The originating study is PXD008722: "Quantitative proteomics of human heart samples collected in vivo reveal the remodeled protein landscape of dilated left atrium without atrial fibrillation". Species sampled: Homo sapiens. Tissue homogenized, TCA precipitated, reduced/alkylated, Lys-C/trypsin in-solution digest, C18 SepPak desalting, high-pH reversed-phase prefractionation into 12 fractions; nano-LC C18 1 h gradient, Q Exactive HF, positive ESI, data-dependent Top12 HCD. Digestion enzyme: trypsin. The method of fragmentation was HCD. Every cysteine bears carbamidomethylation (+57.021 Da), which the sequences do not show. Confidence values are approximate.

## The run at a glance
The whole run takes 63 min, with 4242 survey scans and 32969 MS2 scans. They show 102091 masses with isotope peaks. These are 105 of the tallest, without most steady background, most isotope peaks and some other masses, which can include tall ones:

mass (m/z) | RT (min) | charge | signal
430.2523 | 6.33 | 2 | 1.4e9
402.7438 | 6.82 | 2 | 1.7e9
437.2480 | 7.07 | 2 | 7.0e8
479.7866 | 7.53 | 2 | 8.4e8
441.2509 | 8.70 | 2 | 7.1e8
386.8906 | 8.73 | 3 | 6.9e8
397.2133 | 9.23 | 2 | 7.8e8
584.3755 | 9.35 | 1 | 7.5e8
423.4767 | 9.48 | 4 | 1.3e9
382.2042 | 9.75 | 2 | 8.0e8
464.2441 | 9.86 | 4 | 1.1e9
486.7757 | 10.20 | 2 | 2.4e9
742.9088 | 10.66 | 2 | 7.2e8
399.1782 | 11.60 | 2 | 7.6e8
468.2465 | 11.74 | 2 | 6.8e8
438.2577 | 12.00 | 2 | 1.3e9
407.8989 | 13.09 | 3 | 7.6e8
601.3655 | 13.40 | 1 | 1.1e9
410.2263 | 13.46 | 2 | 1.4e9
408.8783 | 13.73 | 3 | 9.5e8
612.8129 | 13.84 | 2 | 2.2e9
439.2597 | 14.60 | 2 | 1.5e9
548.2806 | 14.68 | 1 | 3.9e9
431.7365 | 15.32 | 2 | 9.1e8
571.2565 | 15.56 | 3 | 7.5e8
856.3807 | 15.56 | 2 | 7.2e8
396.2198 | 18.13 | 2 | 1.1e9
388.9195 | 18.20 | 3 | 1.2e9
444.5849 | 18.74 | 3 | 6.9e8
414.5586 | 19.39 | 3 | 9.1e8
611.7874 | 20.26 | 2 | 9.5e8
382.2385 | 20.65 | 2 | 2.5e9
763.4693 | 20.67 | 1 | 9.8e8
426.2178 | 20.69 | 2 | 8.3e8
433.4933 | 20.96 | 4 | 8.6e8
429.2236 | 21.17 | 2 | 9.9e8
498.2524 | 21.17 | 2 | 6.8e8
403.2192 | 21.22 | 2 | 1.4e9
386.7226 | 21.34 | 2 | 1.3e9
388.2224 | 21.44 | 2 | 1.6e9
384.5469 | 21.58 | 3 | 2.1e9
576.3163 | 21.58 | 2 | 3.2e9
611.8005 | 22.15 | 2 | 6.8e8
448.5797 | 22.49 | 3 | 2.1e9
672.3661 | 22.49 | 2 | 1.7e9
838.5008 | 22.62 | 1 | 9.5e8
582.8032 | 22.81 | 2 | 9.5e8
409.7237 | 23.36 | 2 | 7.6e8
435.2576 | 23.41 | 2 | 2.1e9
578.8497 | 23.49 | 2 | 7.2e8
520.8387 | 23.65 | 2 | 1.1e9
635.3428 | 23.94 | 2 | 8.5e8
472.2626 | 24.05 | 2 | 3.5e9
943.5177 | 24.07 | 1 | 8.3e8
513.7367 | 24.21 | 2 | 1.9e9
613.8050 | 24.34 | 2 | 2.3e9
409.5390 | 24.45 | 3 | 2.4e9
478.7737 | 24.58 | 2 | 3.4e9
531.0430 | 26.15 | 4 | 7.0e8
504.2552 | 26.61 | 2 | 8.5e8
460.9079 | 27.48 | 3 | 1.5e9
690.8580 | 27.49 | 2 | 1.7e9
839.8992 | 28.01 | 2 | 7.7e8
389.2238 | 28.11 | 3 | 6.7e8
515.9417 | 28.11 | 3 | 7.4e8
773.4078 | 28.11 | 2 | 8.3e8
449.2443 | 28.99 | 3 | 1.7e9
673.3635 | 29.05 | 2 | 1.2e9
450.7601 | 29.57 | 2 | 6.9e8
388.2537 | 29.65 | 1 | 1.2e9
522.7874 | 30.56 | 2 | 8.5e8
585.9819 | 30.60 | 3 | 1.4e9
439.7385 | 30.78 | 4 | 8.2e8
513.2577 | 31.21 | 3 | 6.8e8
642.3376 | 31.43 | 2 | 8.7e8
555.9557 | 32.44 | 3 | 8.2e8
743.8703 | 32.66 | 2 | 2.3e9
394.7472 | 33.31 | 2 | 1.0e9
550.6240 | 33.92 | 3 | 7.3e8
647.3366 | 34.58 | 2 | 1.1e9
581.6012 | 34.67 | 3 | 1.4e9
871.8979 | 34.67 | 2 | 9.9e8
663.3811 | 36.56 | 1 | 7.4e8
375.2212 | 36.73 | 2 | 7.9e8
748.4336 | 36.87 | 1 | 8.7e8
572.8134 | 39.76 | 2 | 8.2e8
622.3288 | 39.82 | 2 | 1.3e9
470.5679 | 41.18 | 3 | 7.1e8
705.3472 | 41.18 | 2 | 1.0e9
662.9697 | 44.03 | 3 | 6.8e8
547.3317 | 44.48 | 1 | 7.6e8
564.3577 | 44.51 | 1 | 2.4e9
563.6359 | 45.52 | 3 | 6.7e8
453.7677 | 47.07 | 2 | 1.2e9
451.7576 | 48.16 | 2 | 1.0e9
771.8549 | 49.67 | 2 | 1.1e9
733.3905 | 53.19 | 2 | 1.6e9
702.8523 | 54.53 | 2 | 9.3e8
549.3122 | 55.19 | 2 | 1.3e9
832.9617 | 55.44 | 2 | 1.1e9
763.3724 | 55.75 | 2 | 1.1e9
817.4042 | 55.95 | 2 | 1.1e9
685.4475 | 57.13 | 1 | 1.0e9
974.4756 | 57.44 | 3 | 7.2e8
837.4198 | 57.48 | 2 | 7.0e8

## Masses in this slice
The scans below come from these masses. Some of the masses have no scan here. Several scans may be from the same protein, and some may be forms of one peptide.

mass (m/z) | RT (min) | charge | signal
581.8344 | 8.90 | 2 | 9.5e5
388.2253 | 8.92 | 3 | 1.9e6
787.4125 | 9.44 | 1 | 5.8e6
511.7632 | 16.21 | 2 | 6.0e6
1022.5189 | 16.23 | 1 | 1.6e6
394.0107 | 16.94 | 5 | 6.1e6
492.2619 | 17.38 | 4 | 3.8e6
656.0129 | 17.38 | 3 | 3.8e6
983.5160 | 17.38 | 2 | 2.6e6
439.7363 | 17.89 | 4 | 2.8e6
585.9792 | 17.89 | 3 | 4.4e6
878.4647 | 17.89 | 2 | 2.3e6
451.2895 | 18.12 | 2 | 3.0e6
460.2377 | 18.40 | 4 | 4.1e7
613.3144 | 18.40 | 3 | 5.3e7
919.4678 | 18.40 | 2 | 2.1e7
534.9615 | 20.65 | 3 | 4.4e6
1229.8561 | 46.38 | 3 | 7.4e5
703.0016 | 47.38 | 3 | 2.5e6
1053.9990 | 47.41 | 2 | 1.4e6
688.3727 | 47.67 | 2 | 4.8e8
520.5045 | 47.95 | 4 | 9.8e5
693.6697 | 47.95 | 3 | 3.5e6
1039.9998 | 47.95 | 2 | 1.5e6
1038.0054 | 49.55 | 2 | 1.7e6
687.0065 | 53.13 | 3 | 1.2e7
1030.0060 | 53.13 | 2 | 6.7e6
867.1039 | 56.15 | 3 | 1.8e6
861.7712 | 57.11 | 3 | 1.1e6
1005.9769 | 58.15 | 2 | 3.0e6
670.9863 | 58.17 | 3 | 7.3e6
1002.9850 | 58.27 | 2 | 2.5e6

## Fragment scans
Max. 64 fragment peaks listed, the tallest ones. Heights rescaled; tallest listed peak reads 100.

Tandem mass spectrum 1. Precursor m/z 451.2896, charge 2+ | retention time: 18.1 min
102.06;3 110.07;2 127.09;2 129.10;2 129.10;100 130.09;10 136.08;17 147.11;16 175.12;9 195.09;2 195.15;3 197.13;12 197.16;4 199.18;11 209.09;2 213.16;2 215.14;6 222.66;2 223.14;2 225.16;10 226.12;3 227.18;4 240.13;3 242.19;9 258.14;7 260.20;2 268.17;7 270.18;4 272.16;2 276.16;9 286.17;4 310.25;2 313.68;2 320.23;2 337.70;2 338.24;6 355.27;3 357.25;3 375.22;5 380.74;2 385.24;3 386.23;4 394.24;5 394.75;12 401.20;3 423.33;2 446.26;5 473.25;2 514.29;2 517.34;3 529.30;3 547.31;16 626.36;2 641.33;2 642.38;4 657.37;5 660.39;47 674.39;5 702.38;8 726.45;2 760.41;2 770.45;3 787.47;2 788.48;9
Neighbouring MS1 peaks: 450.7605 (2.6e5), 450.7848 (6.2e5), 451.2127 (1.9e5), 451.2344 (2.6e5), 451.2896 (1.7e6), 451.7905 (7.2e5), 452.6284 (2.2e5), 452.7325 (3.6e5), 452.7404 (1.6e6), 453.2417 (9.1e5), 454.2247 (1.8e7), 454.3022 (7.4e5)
Best hit: LKLTAVEK
Confidence in the match: very high
Assignments:
102.06 immonium E
129.10 y1-H2O
130.09 y1-NH3
147.11 y1
225.16 b2-NH3
242.19 b2
258.14 y2-H2O
268.17 internal LTA-H2O
272.16 internal TAV
276.16 y2
286.17 internal LTA
338.24 b3-NH3
355.27 b3
375.22 y3
385.24 internal LTAV
386.23 y7-NH3^2
394.75 y7^2
401.20 internal TAVE
446.26 y4
547.31 y5
642.38 y6-H2O
660.39 y6
788.48 y7

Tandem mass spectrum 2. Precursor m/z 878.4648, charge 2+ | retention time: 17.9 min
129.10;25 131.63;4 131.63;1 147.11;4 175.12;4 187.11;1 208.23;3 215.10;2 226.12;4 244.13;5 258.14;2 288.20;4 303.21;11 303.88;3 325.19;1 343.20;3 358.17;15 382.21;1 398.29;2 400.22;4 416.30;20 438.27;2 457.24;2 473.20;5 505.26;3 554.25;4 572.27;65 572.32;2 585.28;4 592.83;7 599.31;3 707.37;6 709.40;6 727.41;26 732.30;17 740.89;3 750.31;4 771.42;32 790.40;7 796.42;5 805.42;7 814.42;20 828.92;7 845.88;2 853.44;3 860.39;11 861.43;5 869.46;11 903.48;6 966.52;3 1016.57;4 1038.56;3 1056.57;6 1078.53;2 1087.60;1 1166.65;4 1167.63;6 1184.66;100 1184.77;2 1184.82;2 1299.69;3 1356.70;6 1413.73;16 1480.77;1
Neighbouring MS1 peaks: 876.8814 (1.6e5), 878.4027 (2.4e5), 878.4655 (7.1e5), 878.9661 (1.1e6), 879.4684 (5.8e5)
Best hit: VDKGGDPALIRETQEK
Confidence in the match: very high
Assignments:
129.10 y1-H2O
147.11 y1
187.11 a2
215.10 b2
244.13 internal DK
258.14 y2-H2O
325.19 b3-H2O
343.20 b3
358.17 internal DKGG
382.21 b4-H2O
400.22 b4
457.24 b5
505.26 y4
554.25 b6-H2O
572.27 b6
592.83 y10^2
707.37 y13^2
740.89 b14^2
771.42 y14^2
790.40 y6
805.42 b15^2
828.92 y15^2
853.44 b9
869.46 parent-H2O^2
903.48 y7
966.52 b10
1016.57 y8
1087.60 y9
1166.65 y10-H2O
1167.63 y10-NH3
1184.66 y10
1299.69 y11
1356.70 y12
1413.73 y13
1480.77 b14

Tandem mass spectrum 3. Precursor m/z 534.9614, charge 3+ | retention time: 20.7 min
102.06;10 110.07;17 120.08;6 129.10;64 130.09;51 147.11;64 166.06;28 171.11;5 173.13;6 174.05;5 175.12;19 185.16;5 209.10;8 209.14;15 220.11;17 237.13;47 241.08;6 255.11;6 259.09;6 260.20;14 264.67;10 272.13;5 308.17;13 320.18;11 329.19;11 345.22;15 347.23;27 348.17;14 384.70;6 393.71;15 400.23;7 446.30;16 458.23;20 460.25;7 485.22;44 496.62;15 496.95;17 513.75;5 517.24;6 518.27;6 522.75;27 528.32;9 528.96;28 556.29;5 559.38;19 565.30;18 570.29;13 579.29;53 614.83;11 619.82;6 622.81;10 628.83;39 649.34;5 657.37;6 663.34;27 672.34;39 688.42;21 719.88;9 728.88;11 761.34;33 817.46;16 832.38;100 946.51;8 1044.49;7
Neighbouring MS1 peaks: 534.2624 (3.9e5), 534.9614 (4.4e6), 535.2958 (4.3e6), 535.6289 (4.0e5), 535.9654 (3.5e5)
Best hit: none found

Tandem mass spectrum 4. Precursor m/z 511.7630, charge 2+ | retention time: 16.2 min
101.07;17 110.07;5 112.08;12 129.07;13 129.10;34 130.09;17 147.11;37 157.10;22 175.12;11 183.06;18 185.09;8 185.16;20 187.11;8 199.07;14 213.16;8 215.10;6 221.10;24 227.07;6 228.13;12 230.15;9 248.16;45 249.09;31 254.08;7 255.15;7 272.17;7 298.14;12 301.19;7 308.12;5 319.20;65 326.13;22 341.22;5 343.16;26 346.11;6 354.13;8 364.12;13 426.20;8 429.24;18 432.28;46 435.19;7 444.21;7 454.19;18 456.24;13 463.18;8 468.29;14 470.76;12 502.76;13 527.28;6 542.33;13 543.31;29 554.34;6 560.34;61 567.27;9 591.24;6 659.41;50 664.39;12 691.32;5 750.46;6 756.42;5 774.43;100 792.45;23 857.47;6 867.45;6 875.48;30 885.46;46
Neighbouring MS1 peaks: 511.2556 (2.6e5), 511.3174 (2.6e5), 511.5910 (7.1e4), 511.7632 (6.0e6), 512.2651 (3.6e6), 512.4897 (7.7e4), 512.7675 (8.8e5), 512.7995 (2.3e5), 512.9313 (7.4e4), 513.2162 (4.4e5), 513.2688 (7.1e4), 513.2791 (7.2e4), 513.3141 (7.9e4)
Best hit: M[+15.9949]TDVQIATK
Confidence in the match: very high
Assignments:
101.07 immonium Q
129.10 y1-H2O
130.09 y1-NH3
147.11 y1
185.09 b2-CH4SO
187.11 internal DV-CO
215.10 internal DV
221.10 a2
228.13 internal VQ
230.15 y2-H2O
248.16 y2
249.09 b2
301.19 y3-H2O
319.20 y3
341.22 internal VQI
343.16 internal DVQ
346.11 b3-H2O
364.12 b3
429.24 y8-H2O^2
432.28 y4
435.19 a4
444.21 internal TDVQ
456.24 internal DVQI
463.18 b4
502.76 parent-H2O^2
542.33 y5-H2O
543.31 y5-NH3
560.34 y5
591.24 b5
659.41 y6
756.42 y7-H2O
774.43 y7
857.47 y8-H2O
875.48 y8

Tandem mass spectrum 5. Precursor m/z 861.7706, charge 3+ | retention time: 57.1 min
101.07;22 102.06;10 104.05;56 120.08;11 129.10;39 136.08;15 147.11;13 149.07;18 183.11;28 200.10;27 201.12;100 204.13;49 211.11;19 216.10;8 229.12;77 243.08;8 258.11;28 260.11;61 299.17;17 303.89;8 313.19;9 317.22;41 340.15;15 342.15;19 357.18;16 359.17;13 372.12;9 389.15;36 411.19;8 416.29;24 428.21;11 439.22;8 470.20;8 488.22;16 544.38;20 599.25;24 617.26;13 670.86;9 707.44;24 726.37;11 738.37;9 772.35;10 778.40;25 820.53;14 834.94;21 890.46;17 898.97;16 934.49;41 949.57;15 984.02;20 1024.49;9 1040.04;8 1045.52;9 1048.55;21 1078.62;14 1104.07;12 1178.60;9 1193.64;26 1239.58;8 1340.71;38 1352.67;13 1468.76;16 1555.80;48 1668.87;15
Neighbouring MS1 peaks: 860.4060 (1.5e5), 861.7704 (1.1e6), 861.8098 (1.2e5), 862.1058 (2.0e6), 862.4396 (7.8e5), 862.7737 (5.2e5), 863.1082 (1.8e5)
Best hit: EVMQEVAQLSQFDEELYKVIGK
Confidence in the match: very high
Assignments:
101.07 immonium Q
102.06 a1
104.05 immonium M
120.08 immonium F
129.10 y1-H2O
136.08 immonium Y
147.11 y1
200.10 internal AQ
201.12 a2
204.13 y2
211.11 b2-H2O
216.10 internal SQ
229.12 b2
258.11 internal QE
260.11 internal MQ
299.17 internal VAQ
313.19 internal AQL
317.22 y3
342.15 b3-H2O
357.18 internal QEV
359.17 internal VMQ
389.15 internal MQE
416.29 y4
428.21 internal QEVA
470.20 b4-H2O
488.22 b4
544.38 y5
599.25 b5-H2O
617.26 b5
670.86 y11^2
707.44 y6
726.37 y12-NH3^2
778.40 y13^2
820.53 y7
834.94 y14^2
890.46 y15-NH3^2
898.97 y15^2
934.49 y16^2
949.57 y8
984.02 y17^2
1040.04 y18-NH3^2
1048.55 y18^2
1078.62 y9
1104.07 y19-NH3^2
1193.64 y10
1340.71 y11
1468.76 y12
1555.80 y13
1668.87 y14

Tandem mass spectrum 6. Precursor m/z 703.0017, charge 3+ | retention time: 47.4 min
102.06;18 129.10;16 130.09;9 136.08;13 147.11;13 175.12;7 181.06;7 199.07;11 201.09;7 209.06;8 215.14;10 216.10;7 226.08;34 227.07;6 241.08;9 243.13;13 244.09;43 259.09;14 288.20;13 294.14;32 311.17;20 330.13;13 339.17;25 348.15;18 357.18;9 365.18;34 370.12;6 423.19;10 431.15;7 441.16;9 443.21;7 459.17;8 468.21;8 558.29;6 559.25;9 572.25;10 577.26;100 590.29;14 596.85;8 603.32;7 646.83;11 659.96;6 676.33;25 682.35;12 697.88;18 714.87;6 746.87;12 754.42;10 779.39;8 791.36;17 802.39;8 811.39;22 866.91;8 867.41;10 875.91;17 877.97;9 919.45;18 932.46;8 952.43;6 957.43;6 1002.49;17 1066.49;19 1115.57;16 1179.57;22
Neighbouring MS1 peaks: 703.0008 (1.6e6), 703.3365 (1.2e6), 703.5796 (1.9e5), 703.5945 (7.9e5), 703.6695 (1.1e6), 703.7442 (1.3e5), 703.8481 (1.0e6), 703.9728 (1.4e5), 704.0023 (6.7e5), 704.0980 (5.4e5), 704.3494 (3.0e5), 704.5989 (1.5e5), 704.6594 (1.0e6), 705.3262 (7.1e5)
Best hit: ENLEEEAIIM[+15.9949]KDVPDW[+31.9898]K
Confidence in the match: high
Assignments:
102.06 a1
129.10 y1-H2O
130.09 y1-NH3
147.11 y1
201.09 internal EA
215.14 internal LE-CO
216.10 a2
226.08 b2-H2O
227.07 b2-NH3
241.08 internal EE-H2O
243.13 internal LE
244.09 b2
259.09 internal EE
330.13 internal EEA
339.17 b3-H2O
348.15 y2-NH3
357.18 b3
365.18 y2
431.15 internal PDW[+31.9898]
443.21 internal EEAI
459.17 internal EEEA
468.21 b4-H2O
558.29 y9-CH4SO^2
559.25 y4-H2O
577.26 y4
590.29 y9^2
646.83 y10^2
676.33 y5
682.35 y11^2
714.87 y12-CH4SO^2
746.87 y12^2
779.39 y13-CH4SO^2
791.36 y6
802.39 y13-H2O^2
811.39 y13^2
866.91 y14-H2O^2
867.41 y14-H2O^2 M+1
875.91 y14^2
919.45 y7
932.46 y15^2
1002.49 y8-CH4SO
1066.49 y8
1115.57 y9-CH4SO
1179.57 y9

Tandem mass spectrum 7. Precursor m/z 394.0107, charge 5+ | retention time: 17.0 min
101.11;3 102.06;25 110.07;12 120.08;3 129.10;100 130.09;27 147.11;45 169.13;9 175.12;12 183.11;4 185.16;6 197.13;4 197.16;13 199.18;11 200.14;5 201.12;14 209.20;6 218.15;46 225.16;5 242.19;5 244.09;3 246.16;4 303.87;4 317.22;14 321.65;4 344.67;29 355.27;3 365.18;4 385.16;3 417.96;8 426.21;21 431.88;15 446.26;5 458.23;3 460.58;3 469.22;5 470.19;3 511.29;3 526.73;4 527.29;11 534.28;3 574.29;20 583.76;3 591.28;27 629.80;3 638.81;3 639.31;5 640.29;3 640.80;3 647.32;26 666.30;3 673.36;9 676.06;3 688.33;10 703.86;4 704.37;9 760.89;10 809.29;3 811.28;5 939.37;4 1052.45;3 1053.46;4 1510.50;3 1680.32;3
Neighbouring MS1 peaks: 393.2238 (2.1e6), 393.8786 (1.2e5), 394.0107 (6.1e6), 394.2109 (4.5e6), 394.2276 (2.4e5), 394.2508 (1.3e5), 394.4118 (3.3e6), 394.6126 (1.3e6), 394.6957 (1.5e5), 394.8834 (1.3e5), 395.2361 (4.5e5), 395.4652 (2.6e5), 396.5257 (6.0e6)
Best hit: KIIKDGEQHEDLNEVAK
Confidence in the match: very high
Assignments:
101.11 a1
102.06 immonium E
110.07 immonium H
129.10 y1-H2O
130.09 y1-NH3
147.11 y1
169.13 b3-H2O^2
200.14 y2-H2O
201.12 y2-NH3
218.15 y2
225.16 b2-NH3
242.19 b2
317.22 y3
355.27 b3
431.88 b11^3
446.26 y4
638.81 b11-NH3^2
647.32 b11^2
703.86 b12^2
760.89 b13^2

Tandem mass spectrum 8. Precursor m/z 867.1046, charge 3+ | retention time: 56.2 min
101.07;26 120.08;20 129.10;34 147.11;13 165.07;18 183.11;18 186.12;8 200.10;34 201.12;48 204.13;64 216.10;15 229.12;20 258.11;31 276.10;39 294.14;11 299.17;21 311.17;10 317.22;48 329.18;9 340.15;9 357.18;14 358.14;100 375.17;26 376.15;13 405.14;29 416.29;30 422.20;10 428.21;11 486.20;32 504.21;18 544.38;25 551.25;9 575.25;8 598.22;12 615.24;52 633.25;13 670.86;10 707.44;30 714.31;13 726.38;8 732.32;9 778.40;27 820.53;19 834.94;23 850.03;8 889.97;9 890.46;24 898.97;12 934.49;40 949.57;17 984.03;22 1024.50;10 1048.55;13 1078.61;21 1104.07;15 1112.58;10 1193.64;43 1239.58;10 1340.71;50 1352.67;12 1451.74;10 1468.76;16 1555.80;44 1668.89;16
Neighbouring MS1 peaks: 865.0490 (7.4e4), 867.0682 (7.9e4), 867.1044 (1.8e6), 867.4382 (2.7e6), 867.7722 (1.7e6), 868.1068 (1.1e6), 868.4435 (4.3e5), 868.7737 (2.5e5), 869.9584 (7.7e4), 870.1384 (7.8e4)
Relative to scan 5, this peptide measures about 16.00 Da heavier. Recurring here: scan 5's y13, y13^2, y14, y14^2, y15^2, y16^2, y17^2 and y18^2. Shifted by that mass: scan 5's b4 to 504.21, b5 to 633.25.
Best hit: EVM[+15.9949]QEVAQLSQFDEELYKVIGK
Confidence in the match: very high
Assignments:
101.07 immonium Q
120.08 immonium F
129.10 y1-H2O
147.11 y1
186.12 y2-H2O
200.10 internal AQ
201.12 a2
204.13 y2
216.10 internal SQ
229.12 b2
258.11 internal QE
276.10 internal M[+15.9949]Q
299.17 internal VAQ
311.17 internal QLS-H2O
317.22 y3
329.18 internal QLS
357.18 internal QEV
358.14 b3-H2O
375.17 internal VM[+15.9949]Q
376.15 b3
405.14 internal M[+15.9949]QE
416.29 y4
428.21 internal QEVA
486.20 b4-H2O
504.21 b4
544.38 y5
615.24 b5-H2O
633.25 b5
670.86 y11^2
707.44 y6
714.31 b6-H2O
726.38 y12-NH3^2
732.32 b6
778.40 y13^2
820.53 y7
834.94 y14^2
889.97 y15-H2O^2
890.46 y15-NH3^2
898.97 y15^2
934.49 y16^2
949.57 y8
984.03 y17^2
1048.55 y18^2
1078.61 y9
1104.07 y19-NH3^2
1112.58 y19^2
1193.64 y10
1340.71 y11
1451.74 y12-NH3
1468.76 y12
1555.80 y13
1668.89 y14

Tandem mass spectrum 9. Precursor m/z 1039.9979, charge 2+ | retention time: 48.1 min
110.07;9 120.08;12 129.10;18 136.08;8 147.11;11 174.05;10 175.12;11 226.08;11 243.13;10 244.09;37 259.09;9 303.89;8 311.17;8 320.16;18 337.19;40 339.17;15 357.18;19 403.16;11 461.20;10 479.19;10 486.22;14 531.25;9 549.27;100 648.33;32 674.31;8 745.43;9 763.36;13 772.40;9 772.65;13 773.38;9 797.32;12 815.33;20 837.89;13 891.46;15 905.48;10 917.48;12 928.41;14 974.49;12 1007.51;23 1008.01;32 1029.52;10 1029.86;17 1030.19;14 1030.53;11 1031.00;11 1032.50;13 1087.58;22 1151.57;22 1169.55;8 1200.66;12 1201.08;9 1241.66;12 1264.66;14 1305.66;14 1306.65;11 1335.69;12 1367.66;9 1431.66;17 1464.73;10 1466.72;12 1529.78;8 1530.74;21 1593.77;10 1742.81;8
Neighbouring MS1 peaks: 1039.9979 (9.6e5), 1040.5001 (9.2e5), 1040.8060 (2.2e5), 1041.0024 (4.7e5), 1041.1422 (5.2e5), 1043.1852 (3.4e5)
Relative to scan 6, this peptide measures about 28.00 Da lighter. Recurring here: scan 6's b2, b3 and y1. Moved by the same mass: that scan's y2 to 337.19, y4 to 549.27, y5 to 648.33, y6 to 763.36, y7 to 891.46.
Best hit: ENLEEEAIIM[+15.9949]KDVPDW[+3.9949]K
Confidence in the match: high
Assignments:
129.10 y1-H2O
147.11 y1
226.08 b2-H2O
243.13 internal LE
244.09 b2
259.09 internal EE
320.16 y2-NH3
337.19 y2
339.17 b3-H2O
357.18 b3
403.16 internal PDW[+3.9949]
486.22 b4
531.25 y4-H2O
549.27 y4
648.33 y5
763.36 y6
815.33 b7
891.46 y7
928.41 b8
974.49 y8-CH4SO
1008.01 parent-CH4SO^2
1031.00 parent-H2O^2
1087.58 y9-CH4SO
1151.57 y9
1200.66 y10-CH4SO
1264.66 y10
1335.69 y11
1367.66 b12-CH4SO
1431.66 b12
1464.73 y12
1529.78 y13-CH4SO
1530.74 b13
1593.77 y13
1742.81 b15

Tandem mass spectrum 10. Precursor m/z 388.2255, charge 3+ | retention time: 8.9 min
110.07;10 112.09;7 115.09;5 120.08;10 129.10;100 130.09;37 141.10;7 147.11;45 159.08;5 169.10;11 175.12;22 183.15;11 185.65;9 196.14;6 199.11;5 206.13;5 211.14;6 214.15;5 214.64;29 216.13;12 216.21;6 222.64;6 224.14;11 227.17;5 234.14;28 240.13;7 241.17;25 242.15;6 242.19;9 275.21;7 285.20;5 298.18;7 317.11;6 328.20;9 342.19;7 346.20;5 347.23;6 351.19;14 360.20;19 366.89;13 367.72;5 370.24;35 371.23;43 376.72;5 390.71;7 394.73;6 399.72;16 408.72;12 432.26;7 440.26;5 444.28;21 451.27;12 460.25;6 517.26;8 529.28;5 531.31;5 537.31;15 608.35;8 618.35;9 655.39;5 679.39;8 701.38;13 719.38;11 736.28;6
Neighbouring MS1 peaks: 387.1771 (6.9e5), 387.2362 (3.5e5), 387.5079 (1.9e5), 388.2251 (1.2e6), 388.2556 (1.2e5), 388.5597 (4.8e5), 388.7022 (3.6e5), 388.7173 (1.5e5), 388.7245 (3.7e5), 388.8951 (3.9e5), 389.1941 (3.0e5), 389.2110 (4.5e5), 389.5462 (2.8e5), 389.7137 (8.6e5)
Best hit: RKIM[+15.9949]SSPLSK
Confidence in the match: very high
Assignments:
112.09 immonium R-NH3
129.10 y1-H2O
130.09 y1-NH3
147.11 y1
216.13 y2-H2O
222.64 y4^2
234.14 y2
285.20 b2
298.18 internal SPL
347.23 y3
351.19 b6-H2O^2
360.20 b6^2
366.89 parent-CH4SO^3
399.72 b7-H2O^2
408.72 b7^2
444.28 y4
531.31 y5
618.35 y6
655.39 b6-CH4SO
701.38 b6-H2O
719.38 b6

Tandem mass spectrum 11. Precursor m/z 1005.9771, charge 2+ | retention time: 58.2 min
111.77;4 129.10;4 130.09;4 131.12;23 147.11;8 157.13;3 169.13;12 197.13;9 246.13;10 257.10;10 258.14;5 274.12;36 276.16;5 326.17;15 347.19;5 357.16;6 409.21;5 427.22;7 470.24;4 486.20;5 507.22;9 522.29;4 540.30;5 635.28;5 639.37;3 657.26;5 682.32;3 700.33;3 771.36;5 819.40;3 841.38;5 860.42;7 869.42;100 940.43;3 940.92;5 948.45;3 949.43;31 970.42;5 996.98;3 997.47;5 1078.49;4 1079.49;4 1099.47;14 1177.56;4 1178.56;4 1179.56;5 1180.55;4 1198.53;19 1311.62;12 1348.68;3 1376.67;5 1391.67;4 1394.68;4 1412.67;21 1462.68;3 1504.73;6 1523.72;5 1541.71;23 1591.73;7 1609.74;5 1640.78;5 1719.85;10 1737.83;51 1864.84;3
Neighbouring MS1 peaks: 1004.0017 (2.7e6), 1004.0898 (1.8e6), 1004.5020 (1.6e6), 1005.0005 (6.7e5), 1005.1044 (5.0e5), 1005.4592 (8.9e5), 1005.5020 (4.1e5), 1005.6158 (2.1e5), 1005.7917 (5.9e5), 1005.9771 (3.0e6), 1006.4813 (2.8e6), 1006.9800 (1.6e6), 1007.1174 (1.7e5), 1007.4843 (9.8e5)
Best hit: ICPVETLVEEAIQCAEK, carrying a sodium ion in place of a proton (+21.982 Da) at an undetermined site
Confidence in the match: high
Assignments:
129.10 y1-H2O
130.09 y1-NH3
147.11 y1
169.13 internal PV-CO
197.13 internal PV
246.13 a2
258.14 y2-H2O
274.12 b2
276.16 y2
326.17 internal PVE
347.19 y3
357.16 internal CPV
427.22 internal PVET
470.24 b4
486.20 internal CPVE
507.22 y4
540.30 internal PVETL
635.28 y5
639.37 internal PVETLV
682.32 b6-H2O
700.33 b6
771.36 y13^2
819.40 y7
860.42 y15-H2O^2
869.42 y15^2
940.43 y16-H2O^2
940.92 y16-NH3^2
948.45 y8
949.43 y16^2
996.98 parent-H2O^2
997.47 parent-NH3^2
1099.47 y9
1198.53 y10
1311.62 y11
1348.68 a12
1376.67 b12
1412.67 y12
1504.73 b13
1541.71 y13
1640.78 y14
1737.83 y15
1864.84 b16

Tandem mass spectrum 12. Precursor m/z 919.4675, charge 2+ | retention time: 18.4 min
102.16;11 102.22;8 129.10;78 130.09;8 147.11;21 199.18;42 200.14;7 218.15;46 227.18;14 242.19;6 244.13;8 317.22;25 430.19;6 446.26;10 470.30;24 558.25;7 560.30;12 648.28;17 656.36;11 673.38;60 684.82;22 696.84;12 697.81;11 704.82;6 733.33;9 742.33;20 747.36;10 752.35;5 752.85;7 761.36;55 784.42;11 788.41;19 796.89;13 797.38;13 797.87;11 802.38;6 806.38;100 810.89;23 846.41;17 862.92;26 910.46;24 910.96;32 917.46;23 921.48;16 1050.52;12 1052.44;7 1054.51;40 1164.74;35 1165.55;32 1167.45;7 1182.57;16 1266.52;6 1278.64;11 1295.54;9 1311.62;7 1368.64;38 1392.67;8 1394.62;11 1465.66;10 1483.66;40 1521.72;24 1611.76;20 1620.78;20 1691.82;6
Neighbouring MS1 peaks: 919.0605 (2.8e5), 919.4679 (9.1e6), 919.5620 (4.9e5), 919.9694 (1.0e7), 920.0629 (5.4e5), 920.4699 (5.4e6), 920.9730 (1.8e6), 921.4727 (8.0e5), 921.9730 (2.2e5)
Against scan 7, this peptide measures about 128.10 Da lighter. Recurring here: scan 7's y1, y2, y3 and y4. Shifted by that mass, divided by the ion's charge: scan 7's b3 to 227.18 (b2 here), b13^2 to 696.84 (b12^2 here).
Best hit: IIKDGEQHEDLNEVAK
Confidence in the match: very high
Assignments:
129.10 y1-H2O
130.09 y1-NH3
147.11 y1
199.18 a2
200.14 y2-H2O
218.15 y2
227.18 b2
242.19 internal IK
244.13 internal KD
317.22 y3
430.19 internal KDGE
446.26 y4
470.30 b4
560.30 y5
656.36 b6
673.38 y6
684.82 y12^2
696.84 b12^2
733.33 y13-H2O^2
742.33 y13^2
752.35 b13-H2O^2
752.85 b13-NH3^2
761.36 b13^2
784.42 b7
788.41 y7
797.38 y14-H2O^2
797.87 y14-NH3^2
802.38 b14-NH3^2
806.38 y14^2
810.89 b14^2
846.41 b15^2
862.92 y15^2
910.46 parent-H2O^2
910.96 parent-NH3^2
917.46 y8
921.48 b8
1050.52 b9
1054.51 y9
1165.55 b10
1182.57 y10
1278.64 b11
1311.62 y11
1368.64 y12
1392.67 b12
1465.66 y13-H2O
1483.66 y13
1521.72 b13
1611.76 y14
1620.78 b14
1691.82 b15

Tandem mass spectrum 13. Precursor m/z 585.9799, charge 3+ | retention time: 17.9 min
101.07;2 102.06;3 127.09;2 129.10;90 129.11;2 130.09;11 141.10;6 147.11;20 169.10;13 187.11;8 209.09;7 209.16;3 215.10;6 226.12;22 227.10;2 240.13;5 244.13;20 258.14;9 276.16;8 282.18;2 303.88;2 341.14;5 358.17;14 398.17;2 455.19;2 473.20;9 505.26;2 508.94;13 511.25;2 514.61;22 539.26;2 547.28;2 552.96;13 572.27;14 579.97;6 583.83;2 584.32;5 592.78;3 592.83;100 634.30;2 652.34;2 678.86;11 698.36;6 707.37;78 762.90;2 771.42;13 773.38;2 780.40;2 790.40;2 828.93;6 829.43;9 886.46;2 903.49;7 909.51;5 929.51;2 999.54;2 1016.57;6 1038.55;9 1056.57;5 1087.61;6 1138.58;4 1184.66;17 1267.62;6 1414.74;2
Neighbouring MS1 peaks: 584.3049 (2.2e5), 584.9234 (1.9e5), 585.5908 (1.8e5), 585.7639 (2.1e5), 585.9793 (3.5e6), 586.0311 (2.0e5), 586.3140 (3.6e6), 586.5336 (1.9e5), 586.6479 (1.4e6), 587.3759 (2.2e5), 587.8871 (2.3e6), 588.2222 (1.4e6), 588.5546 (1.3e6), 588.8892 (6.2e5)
Same neutral mass as scan 2, at another charge and at about the same time. Shared peaks include scan 2's y7, y8, y9, y10, y10^2, y13^2, y14^2 and y15^2.
Best hit: VDKGGDPALIRETQEK
Confidence in the match: very high
Assignments:
101.07 immonium Q
102.06 immonium E
129.10 y1-H2O
130.09 y1-NH3
141.10 internal PA-CO
147.11 y1
169.10 internal PA
187.11 a2
215.10 b2
244.13 y4-H2O^2
258.14 y2-H2O
276.16 y2
282.18 internal PAL
341.14 internal GDPA
358.17 internal DKGG
505.26 y4
514.61 y14^3
552.96 y15^3
572.27 b6
579.97 parent-H2O^3
583.83 y10-H2O^2
584.32 y10-NH3^2
592.83 y10^2
634.30 y5
678.86 y12^2
698.36 y13-H2O^2
707.37 y13^2
762.90 y14-NH3^2
771.42 y14^2
773.38 y6-NH3
790.40 y6
828.93 y15^2
829.43 y15^2 M+1
886.46 y7-NH3
903.49 y7
999.54 y8-NH3
1016.57 y8
1087.61 y9
1184.66 y10

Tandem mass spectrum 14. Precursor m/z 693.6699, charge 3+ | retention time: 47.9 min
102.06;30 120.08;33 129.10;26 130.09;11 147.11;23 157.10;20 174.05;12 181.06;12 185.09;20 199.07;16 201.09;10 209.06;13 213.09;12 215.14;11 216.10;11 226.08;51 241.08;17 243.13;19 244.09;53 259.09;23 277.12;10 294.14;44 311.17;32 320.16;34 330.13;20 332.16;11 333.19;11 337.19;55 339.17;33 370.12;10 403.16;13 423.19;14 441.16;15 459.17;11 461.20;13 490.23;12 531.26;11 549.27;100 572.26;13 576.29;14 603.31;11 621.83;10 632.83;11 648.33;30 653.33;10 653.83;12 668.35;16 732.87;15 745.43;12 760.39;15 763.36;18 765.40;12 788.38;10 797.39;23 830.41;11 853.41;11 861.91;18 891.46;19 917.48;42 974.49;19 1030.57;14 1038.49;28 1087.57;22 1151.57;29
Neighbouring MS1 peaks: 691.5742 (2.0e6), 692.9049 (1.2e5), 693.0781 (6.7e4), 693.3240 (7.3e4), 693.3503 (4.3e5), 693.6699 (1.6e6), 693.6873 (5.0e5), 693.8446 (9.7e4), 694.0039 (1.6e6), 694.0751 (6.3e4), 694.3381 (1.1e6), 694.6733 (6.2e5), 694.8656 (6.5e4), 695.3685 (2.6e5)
The same neutral mass as scan 9, at another charge and at about the same time. Recurring here: scan 9's b2, y1, y2, y4, y5, y6, y7 and y9.
Best hit: ENLEEEAIIM[+15.9949]KDVPDW[+3.9949]K
Confidence in the match: high
Assignments:
102.06 a1
129.10 y1-H2O
130.09 y1-NH3
147.11 y1
185.09 internal PD-CO
201.09 internal EA
213.09 internal PD
215.14 internal LE-CO
216.10 a2
226.08 b2-H2O
241.08 internal EE-H2O
243.13 internal LE
244.09 b2
259.09 internal EE
320.16 y2-NH3
330.13 internal EEA
337.19 y2
339.17 b3-H2O
403.16 internal PDW[+3.9949]
459.17 internal EEEA
490.23 internal M[+15.9949]KDV
531.26 y4-H2O
549.27 y4
576.29 y9^2
632.83 y10^2
648.33 y5
668.35 y11^2
732.87 y12^2
763.36 y6
765.40 y13-CH4SO^2
788.38 y13-H2O^2
797.39 y13^2
853.41 y14-NH3^2
861.91 y14^2
891.46 y7
974.49 y8-CH4SO
1038.49 y8
1087.57 y9-CH4SO
1151.57 y9

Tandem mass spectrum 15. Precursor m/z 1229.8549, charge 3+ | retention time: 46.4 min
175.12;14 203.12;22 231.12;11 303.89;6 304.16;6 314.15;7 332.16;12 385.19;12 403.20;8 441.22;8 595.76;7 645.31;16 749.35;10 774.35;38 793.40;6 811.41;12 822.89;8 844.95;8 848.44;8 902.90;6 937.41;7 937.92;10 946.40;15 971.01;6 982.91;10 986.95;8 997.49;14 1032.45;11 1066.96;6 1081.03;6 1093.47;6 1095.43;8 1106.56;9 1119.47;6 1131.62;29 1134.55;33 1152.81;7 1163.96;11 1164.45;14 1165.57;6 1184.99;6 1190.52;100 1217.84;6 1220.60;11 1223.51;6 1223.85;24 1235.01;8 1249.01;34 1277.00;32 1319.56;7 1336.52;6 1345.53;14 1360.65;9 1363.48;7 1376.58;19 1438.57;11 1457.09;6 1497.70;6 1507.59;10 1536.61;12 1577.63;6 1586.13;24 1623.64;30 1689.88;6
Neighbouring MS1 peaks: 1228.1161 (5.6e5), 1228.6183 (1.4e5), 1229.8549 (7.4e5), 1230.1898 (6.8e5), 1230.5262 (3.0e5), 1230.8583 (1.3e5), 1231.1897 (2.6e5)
Best hit: MVTALGTHWHPEHFCCVSCGEPFGDEGFHER isolated at M+1
Confidence in the match: very high
Assignments:
175.12 y1
203.12 a2
231.12 b2
304.16 y2
314.15 b3-H2O
332.16 b3
385.19 b4-H2O
403.20 b4
441.22 y3
595.76 y10^2
645.31 y5
749.35 b13^2
774.35 y6
793.40 b8-H2O
811.41 b8
822.89 b14^2
902.90 b15^2
946.40 y8
982.91 b16^2
997.49 b9
1032.45 b17^2
1066.96 b18-H2O^2
1093.47 y9
1095.43 y18^2
1106.56 a10
1134.55 b10
1152.81 y29^3
1163.96 y19^2
1190.52 y10
1223.51 parent-H2O^3
1223.85 parent-NH3^3
1249.01 b21^2
1277.00 y21^2
1319.56 y11
1336.52 y22-H2O^2
1345.53 y22^2
1360.65 b12
1376.58 y12
1438.57 y23^2
1457.09 b25^2
1497.70 b13
1536.61 y13
1577.63 y26-NH3^2
1586.13 y26^2
1623.64 y14

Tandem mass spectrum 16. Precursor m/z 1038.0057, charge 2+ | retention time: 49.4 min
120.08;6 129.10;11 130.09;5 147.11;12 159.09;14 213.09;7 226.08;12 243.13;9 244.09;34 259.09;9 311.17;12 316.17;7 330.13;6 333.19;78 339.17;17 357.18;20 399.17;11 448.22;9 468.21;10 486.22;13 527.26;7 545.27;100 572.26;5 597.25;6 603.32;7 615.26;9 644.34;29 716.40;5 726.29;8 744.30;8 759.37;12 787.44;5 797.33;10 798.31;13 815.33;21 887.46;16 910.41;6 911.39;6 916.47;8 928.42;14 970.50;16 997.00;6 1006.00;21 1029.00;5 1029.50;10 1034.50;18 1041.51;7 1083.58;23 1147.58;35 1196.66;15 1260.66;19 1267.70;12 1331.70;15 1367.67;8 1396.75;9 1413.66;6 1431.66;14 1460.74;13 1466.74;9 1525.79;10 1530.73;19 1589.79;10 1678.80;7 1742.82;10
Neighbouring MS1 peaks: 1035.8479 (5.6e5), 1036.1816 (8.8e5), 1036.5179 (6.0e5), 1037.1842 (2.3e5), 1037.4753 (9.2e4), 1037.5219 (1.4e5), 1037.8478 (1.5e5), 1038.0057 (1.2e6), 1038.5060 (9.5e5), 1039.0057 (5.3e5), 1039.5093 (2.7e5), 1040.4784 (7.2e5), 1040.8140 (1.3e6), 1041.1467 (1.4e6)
Against scan 9, this peptide measures about 3.98 Da lighter. Shared peaks include scan 9's b3, b4, b7, b8, b12, b13, b15 and y1. Shifted by that mass: scan 9's y4 to 545.27, y5 to 644.34, y6 to 759.37, y7 to 887.46, y9 to 1147.58.
Best hit: ENLEEEAIIM[+15.9949]KDVPDWK
Confidence in the match: very high
Assignments:
129.10 y1-H2O
130.09 y1-NH3
147.11 y1
159.09 immonium W
213.09 internal PD
226.08 b2-H2O
243.13 internal LE
244.09 b2
259.09 internal EE
316.17 y2-NH3
330.13 internal EEA
333.19 y2
339.17 b3-H2O
357.18 b3
399.17 internal PDW
448.22 y3
468.21 b4-H2O
486.22 b4
527.26 y4-H2O
545.27 y4
597.25 b5-H2O
615.26 b5
644.34 y5
726.29 b6-H2O
744.30 b6
759.37 y6
797.33 b7-H2O
798.31 b7-NH3
815.33 b7
887.46 y7
910.41 b8-H2O
911.39 b8-NH3
928.42 b8
970.50 y8-CH4SO
1006.00 parent-CH4SO^2
1029.00 parent-H2O^2
1029.50 parent-NH3^2
1034.50 y8
1041.51 b9
1083.58 y9-CH4SO
1147.58 y9
1196.66 y10-CH4SO
1260.66 y10
1267.70 y11-CH4SO
1331.70 y11
1367.67 b12-CH4SO
1396.75 y12-CH4SO
1413.66 b12-H2O
1431.66 b12
1460.74 y12
1466.74 b13-CH4SO
1525.79 y13-CH4SO
1530.73 b13
1589.79 y13
1742.82 b15

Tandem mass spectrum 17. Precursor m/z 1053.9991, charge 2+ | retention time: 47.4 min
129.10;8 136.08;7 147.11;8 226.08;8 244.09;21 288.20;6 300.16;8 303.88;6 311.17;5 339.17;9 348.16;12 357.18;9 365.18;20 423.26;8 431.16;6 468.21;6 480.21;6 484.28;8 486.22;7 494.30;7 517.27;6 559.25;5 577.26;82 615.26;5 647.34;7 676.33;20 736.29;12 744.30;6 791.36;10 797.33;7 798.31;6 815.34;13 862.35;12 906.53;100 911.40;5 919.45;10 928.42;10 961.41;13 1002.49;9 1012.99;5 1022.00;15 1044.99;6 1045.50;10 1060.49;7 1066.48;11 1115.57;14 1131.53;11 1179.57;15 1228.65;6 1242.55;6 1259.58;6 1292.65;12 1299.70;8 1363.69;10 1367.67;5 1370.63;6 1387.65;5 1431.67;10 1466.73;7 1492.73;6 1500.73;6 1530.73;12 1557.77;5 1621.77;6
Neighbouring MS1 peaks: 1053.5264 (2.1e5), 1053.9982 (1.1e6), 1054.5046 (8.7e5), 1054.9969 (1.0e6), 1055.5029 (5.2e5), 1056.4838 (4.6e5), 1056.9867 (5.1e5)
The same neutral mass as scan 6, at another charge and at about the same time. Recurring here: scan 6's y1, y2, y4, y5, y6, y7, y8 and y9.
Best hit: ENLEEEAIIM[+15.9949]KDVPDW[+31.9898]K
Confidence in the match: high
Assignments:
129.10 y1-H2O
147.11 y1
226.08 b2-H2O
244.09 b2
339.17 b3-H2O
348.16 y2-NH3
357.18 b3
365.18 y2
431.16 internal PDW[+31.9898]
468.21 b4-H2O
480.21 y3
486.22 b4
559.25 y4-H2O
577.26 y4
615.26 b5
676.33 y5
744.30 b6
791.36 y6
797.33 b7-H2O
798.31 b7-NH3
815.34 b7
911.40 b8-NH3
919.45 y7
928.42 b8
1002.49 y8-CH4SO
1022.00 parent-CH4SO^2
1044.99 parent-H2O^2
1066.48 y8
1115.57 y9-CH4SO
1179.57 y9
1228.65 y10-CH4SO
1292.65 y10
1299.70 y11-CH4SO
1363.69 y11
1367.67 b12-CH4SO
1431.67 b12
1466.73 b13-CH4SO
1492.73 y12
1530.73 b13
1557.77 y13-CH4SO
1621.77 y13

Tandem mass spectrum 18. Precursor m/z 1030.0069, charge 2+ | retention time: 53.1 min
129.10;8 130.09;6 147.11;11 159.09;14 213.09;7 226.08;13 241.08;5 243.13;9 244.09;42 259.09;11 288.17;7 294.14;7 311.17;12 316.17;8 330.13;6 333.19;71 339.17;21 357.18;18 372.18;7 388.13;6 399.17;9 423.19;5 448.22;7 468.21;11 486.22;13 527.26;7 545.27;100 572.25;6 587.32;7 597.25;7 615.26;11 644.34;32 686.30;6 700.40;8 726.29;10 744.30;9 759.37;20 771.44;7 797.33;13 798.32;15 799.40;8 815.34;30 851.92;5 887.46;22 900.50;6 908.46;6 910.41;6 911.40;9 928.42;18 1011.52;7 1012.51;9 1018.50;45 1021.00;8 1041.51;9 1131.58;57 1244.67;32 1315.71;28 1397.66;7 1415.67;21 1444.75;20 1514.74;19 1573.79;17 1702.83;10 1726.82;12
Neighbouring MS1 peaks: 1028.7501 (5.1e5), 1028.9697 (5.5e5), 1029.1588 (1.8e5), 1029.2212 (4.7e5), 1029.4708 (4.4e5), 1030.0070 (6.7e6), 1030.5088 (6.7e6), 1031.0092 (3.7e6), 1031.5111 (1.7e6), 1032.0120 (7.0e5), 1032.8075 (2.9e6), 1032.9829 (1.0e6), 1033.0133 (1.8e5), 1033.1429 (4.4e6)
Against scan 16, this peptide measures about 16.00 Da lighter. Shared peaks include that scan's b9, y1, y2, y3, y4, y5, y6 and y7. Shifted by that mass: that scan's b12 to 1415.67, b13 to 1514.74, b15 to 1726.82, y8 to 1018.50, y9 to 1131.58.
Best hit: ENLEEEAIIMKDVPDWK
Confidence in the match: very high
Assignments:
129.10 y1-H2O
130.09 y1-NH3
147.11 y1
159.09 immonium W
213.09 internal PD
226.08 b2-H2O
241.08 internal EE-H2O
243.13 internal LE
244.09 b2
259.09 internal EE
316.17 y2-NH3
330.13 internal EEA
333.19 y2
339.17 b3-H2O
357.18 b3
372.18 internal LEE
388.13 internal EEE
399.17 internal PDW
448.22 y3
468.21 b4-H2O
486.22 b4
527.26 y4-H2O
545.27 y4
597.25 b5-H2O
615.26 b5
644.34 y5
726.29 b6-H2O
744.30 b6
759.37 y6
797.33 b7-H2O
798.32 b7-NH3
815.34 b7
851.92 y14^2
887.46 y7
908.46 y15^2
910.41 b8-H2O
911.40 b8-NH3
928.42 b8
1018.50 y8
1021.00 parent-H2O^2
1041.51 b9
1131.58 y9
1244.67 y10
1315.71 y11
1397.66 b12-H2O
1415.67 b12
1444.75 y12
1514.74 b13
1573.79 y13
1702.83 y14
1726.82 b15

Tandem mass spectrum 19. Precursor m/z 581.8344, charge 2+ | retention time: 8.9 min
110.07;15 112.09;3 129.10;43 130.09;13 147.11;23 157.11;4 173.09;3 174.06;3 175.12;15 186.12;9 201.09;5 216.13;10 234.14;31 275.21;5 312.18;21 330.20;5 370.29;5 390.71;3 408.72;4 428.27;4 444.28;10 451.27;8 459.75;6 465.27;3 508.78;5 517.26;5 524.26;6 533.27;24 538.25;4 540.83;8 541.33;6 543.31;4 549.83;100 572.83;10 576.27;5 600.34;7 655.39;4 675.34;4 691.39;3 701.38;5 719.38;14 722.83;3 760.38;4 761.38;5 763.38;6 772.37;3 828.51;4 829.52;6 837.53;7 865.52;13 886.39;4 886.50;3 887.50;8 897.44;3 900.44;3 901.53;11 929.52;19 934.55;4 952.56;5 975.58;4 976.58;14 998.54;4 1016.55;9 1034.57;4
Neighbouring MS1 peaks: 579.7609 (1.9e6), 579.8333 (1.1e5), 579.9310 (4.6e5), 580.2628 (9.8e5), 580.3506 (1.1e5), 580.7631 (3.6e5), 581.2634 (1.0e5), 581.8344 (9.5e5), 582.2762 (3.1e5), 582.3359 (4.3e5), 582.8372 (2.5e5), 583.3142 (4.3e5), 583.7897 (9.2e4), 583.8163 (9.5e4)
Same neutral mass as scan 10, in a different charge state and at about the same time. The peaks in common include scan 10's b6, b7^2, y1, y2 and y4.
Best hit: RKIM[+15.9949]SSPLSK
Confidence in the match: high
Assignments:
112.09 immonium R-NH3
129.10 y1-H2O
130.09 y1-NH3
147.11 y1
216.13 y2-H2O
234.14 y2
330.20 y3-NH3
370.29 a3
408.72 b7^2
444.28 y4
465.27 b8^2
508.78 b9^2
549.83 parent-CH4SO^2
572.83 parent-H2O^2
655.39 b6-CH4SO
691.39 a6
701.38 b6-H2O
719.38 b6
865.52 b8-CH4SO
901.53 a8
929.52 b8
952.56 b9-CH4SO
998.54 b9-H2O
1016.55 b9

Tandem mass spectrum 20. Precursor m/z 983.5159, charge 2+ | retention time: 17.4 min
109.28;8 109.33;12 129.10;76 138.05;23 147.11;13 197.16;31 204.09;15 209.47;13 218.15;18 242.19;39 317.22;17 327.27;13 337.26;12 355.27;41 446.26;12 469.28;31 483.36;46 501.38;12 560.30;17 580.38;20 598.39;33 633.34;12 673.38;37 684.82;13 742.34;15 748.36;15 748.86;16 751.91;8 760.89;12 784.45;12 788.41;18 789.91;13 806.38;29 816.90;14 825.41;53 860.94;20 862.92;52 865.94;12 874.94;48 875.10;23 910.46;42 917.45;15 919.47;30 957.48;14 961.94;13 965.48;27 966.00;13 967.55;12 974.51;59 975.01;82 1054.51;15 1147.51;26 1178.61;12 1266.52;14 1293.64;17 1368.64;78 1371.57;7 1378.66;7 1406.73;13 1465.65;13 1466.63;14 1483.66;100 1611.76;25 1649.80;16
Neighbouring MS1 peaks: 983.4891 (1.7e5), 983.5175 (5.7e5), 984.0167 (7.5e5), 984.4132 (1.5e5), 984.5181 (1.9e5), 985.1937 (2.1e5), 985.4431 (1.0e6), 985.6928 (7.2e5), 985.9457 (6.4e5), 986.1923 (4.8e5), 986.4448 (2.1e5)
Same neutral mass as scan 7, in a different charge state and at about the same time. The peaks in common include that scan's b2, b3, b13^2, y1, y2, y3 and y4.
Best hit: KIIKDGEQHEDLNEVAK
Confidence in the match: very high
Assignments:
129.10 y1-H2O
147.11 y1
218.15 y2
242.19 b2
317.22 y3
327.27 a3
337.26 b3-H2O
355.27 b3
446.26 y4
483.36 b4
560.30 y5
580.38 b5-H2O
598.39 b5
673.38 y6
684.82 y12^2
742.34 y13^2
760.89 b13^2
784.45 b7
788.41 y7
806.38 y14^2
816.90 b14-NH3^2
825.41 b14^2
862.92 y15^2
865.94 b15-H2O^2
874.94 b15^2
910.46 b16^2
917.45 y8
919.47 y16^2
974.51 parent-H2O^2
975.01 parent-H2O^2 M+1
1054.51 y9
1178.61 b10
1293.64 b11
1368.64 y12
1406.73 b12
1465.65 y13-H2O
1466.63 y13-NH3
1483.66 y13
1611.76 y14
1649.80 b14

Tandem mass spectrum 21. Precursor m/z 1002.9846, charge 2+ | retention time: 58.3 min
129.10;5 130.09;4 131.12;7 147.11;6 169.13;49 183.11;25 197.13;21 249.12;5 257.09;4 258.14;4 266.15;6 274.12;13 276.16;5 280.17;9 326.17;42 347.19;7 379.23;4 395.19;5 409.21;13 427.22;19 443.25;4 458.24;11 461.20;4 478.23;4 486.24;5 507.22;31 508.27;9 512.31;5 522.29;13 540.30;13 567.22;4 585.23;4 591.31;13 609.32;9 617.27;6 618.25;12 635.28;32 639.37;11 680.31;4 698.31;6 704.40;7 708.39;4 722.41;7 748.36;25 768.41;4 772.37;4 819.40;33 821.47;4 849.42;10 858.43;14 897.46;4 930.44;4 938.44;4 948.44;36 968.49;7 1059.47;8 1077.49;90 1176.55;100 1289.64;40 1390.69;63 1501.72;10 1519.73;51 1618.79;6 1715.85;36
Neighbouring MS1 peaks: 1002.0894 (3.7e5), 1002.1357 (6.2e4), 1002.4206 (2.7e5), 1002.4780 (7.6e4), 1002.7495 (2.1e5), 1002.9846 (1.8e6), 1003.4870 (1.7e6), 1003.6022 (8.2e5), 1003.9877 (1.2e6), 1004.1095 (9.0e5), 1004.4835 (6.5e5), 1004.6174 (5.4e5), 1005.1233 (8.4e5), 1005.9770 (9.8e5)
Best hit: unknown

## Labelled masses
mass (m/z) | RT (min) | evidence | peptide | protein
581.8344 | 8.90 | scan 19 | RKIM[+15.9949]SSPLSK | RPL26L1 (or a close relative)
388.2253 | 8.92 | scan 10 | RKIM[+15.9949]SSPLSK | RPL26L1 (or a close relative)
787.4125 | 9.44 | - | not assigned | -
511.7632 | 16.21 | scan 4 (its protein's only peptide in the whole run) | M[+15.9949]TDVQIATK | ALPK3 (rests on one peptide)
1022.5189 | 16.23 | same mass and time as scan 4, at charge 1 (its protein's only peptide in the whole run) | M[+15.9949]TDVQIATK | ALPK3 (rests on one peptide)
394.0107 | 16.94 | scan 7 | KIIKDGEQHEDLNEVAK | AIFM1
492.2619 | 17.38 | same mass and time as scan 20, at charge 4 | KIIKDGEQHEDLNEVAK | AIFM1
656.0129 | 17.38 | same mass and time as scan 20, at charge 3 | KIIKDGEQHEDLNEVAK | AIFM1
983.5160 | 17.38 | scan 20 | KIIKDGEQHEDLNEVAK | AIFM1
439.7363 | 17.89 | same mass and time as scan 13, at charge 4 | VDKGGDPALIRETQEK | SARS1
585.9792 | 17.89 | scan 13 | VDKGGDPALIRETQEK | SARS1
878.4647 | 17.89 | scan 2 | VDKGGDPALIRETQEK | SARS1
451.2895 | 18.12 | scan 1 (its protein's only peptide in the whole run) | LKLTAVEK | PPFIBP1 (rests on one peptide)
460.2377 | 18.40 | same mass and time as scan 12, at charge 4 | IIKDGEQHEDLNEVAK | AIFM1
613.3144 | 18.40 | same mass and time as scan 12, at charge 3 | IIKDGEQHEDLNEVAK | AIFM1
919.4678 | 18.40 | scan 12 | IIKDGEQHEDLNEVAK | AIFM1
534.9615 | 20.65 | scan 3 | not assigned | -
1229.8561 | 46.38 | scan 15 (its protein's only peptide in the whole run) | MVTALGTHWHPEHFCCVSCGEPFGDEGFHER isolated at M+1 | TGFB1I1 (rests on one peptide)
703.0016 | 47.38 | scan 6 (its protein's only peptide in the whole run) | ENLEEEAIIM[+15.9949]KDVPDW[+31.9898]K | NDUFA13 (rests on one peptide)
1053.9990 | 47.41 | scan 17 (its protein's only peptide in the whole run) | ENLEEEAIIM[+15.9949]KDVPDW[+31.9898]K | NDUFA13 (rests on one peptide)
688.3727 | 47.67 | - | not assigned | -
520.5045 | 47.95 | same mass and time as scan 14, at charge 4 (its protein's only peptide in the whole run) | ENLEEEAIIM[+15.9949]KDVPDW[+3.9949]K | NDUFA13 (rests on one peptide)
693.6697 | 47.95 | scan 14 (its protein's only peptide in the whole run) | ENLEEEAIIM[+15.9949]KDVPDW[+3.9949]K | NDUFA13 (rests on one peptide)
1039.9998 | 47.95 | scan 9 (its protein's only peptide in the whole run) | ENLEEEAIIM[+15.9949]KDVPDW[+3.9949]K | NDUFA13 (rests on one peptide)
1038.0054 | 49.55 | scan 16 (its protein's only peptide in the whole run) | ENLEEEAIIM[+15.9949]KDVPDWK | NDUFA13 (rests on one peptide)
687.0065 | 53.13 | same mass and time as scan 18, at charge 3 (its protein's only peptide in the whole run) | ENLEEEAIIMKDVPDWK | NDUFA13 (rests on one peptide)
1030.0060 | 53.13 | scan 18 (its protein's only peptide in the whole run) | ENLEEEAIIMKDVPDWK | NDUFA13 (rests on one peptide)
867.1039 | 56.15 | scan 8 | EVM[+15.9949]QEVAQLSQFDEELYKVIGK | SARS1
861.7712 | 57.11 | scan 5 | EVMQEVAQLSQFDEELYKVIGK | SARS1
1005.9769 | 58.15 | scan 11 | ICPVETLVEEAIQCAEK and a sodium ion in place of a proton (+21.982 Da), position not fixed by the fragments | ECHS1
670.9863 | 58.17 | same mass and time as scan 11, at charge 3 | ICPVETLVEEAIQCAEK, carrying a sodium ion in place of a proton (+21.982 Da) at an undetermined site | ECHS1
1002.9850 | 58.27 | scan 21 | not assigned | -

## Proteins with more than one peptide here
- Scans 2, 5, 8 and 13: 2 peptides of Serine--tRNA ligase, cytoplasmic (SARS1, P49591). These scans cover residues 10-25 and 232-253 of its 514 residues.
- Scans 7, 12 and 20: 2 peptides of Apoptosis-inducing factor 1, mitochondrial (AIFM1, O95831). These scans cover residues 590-606 of its 613 residues.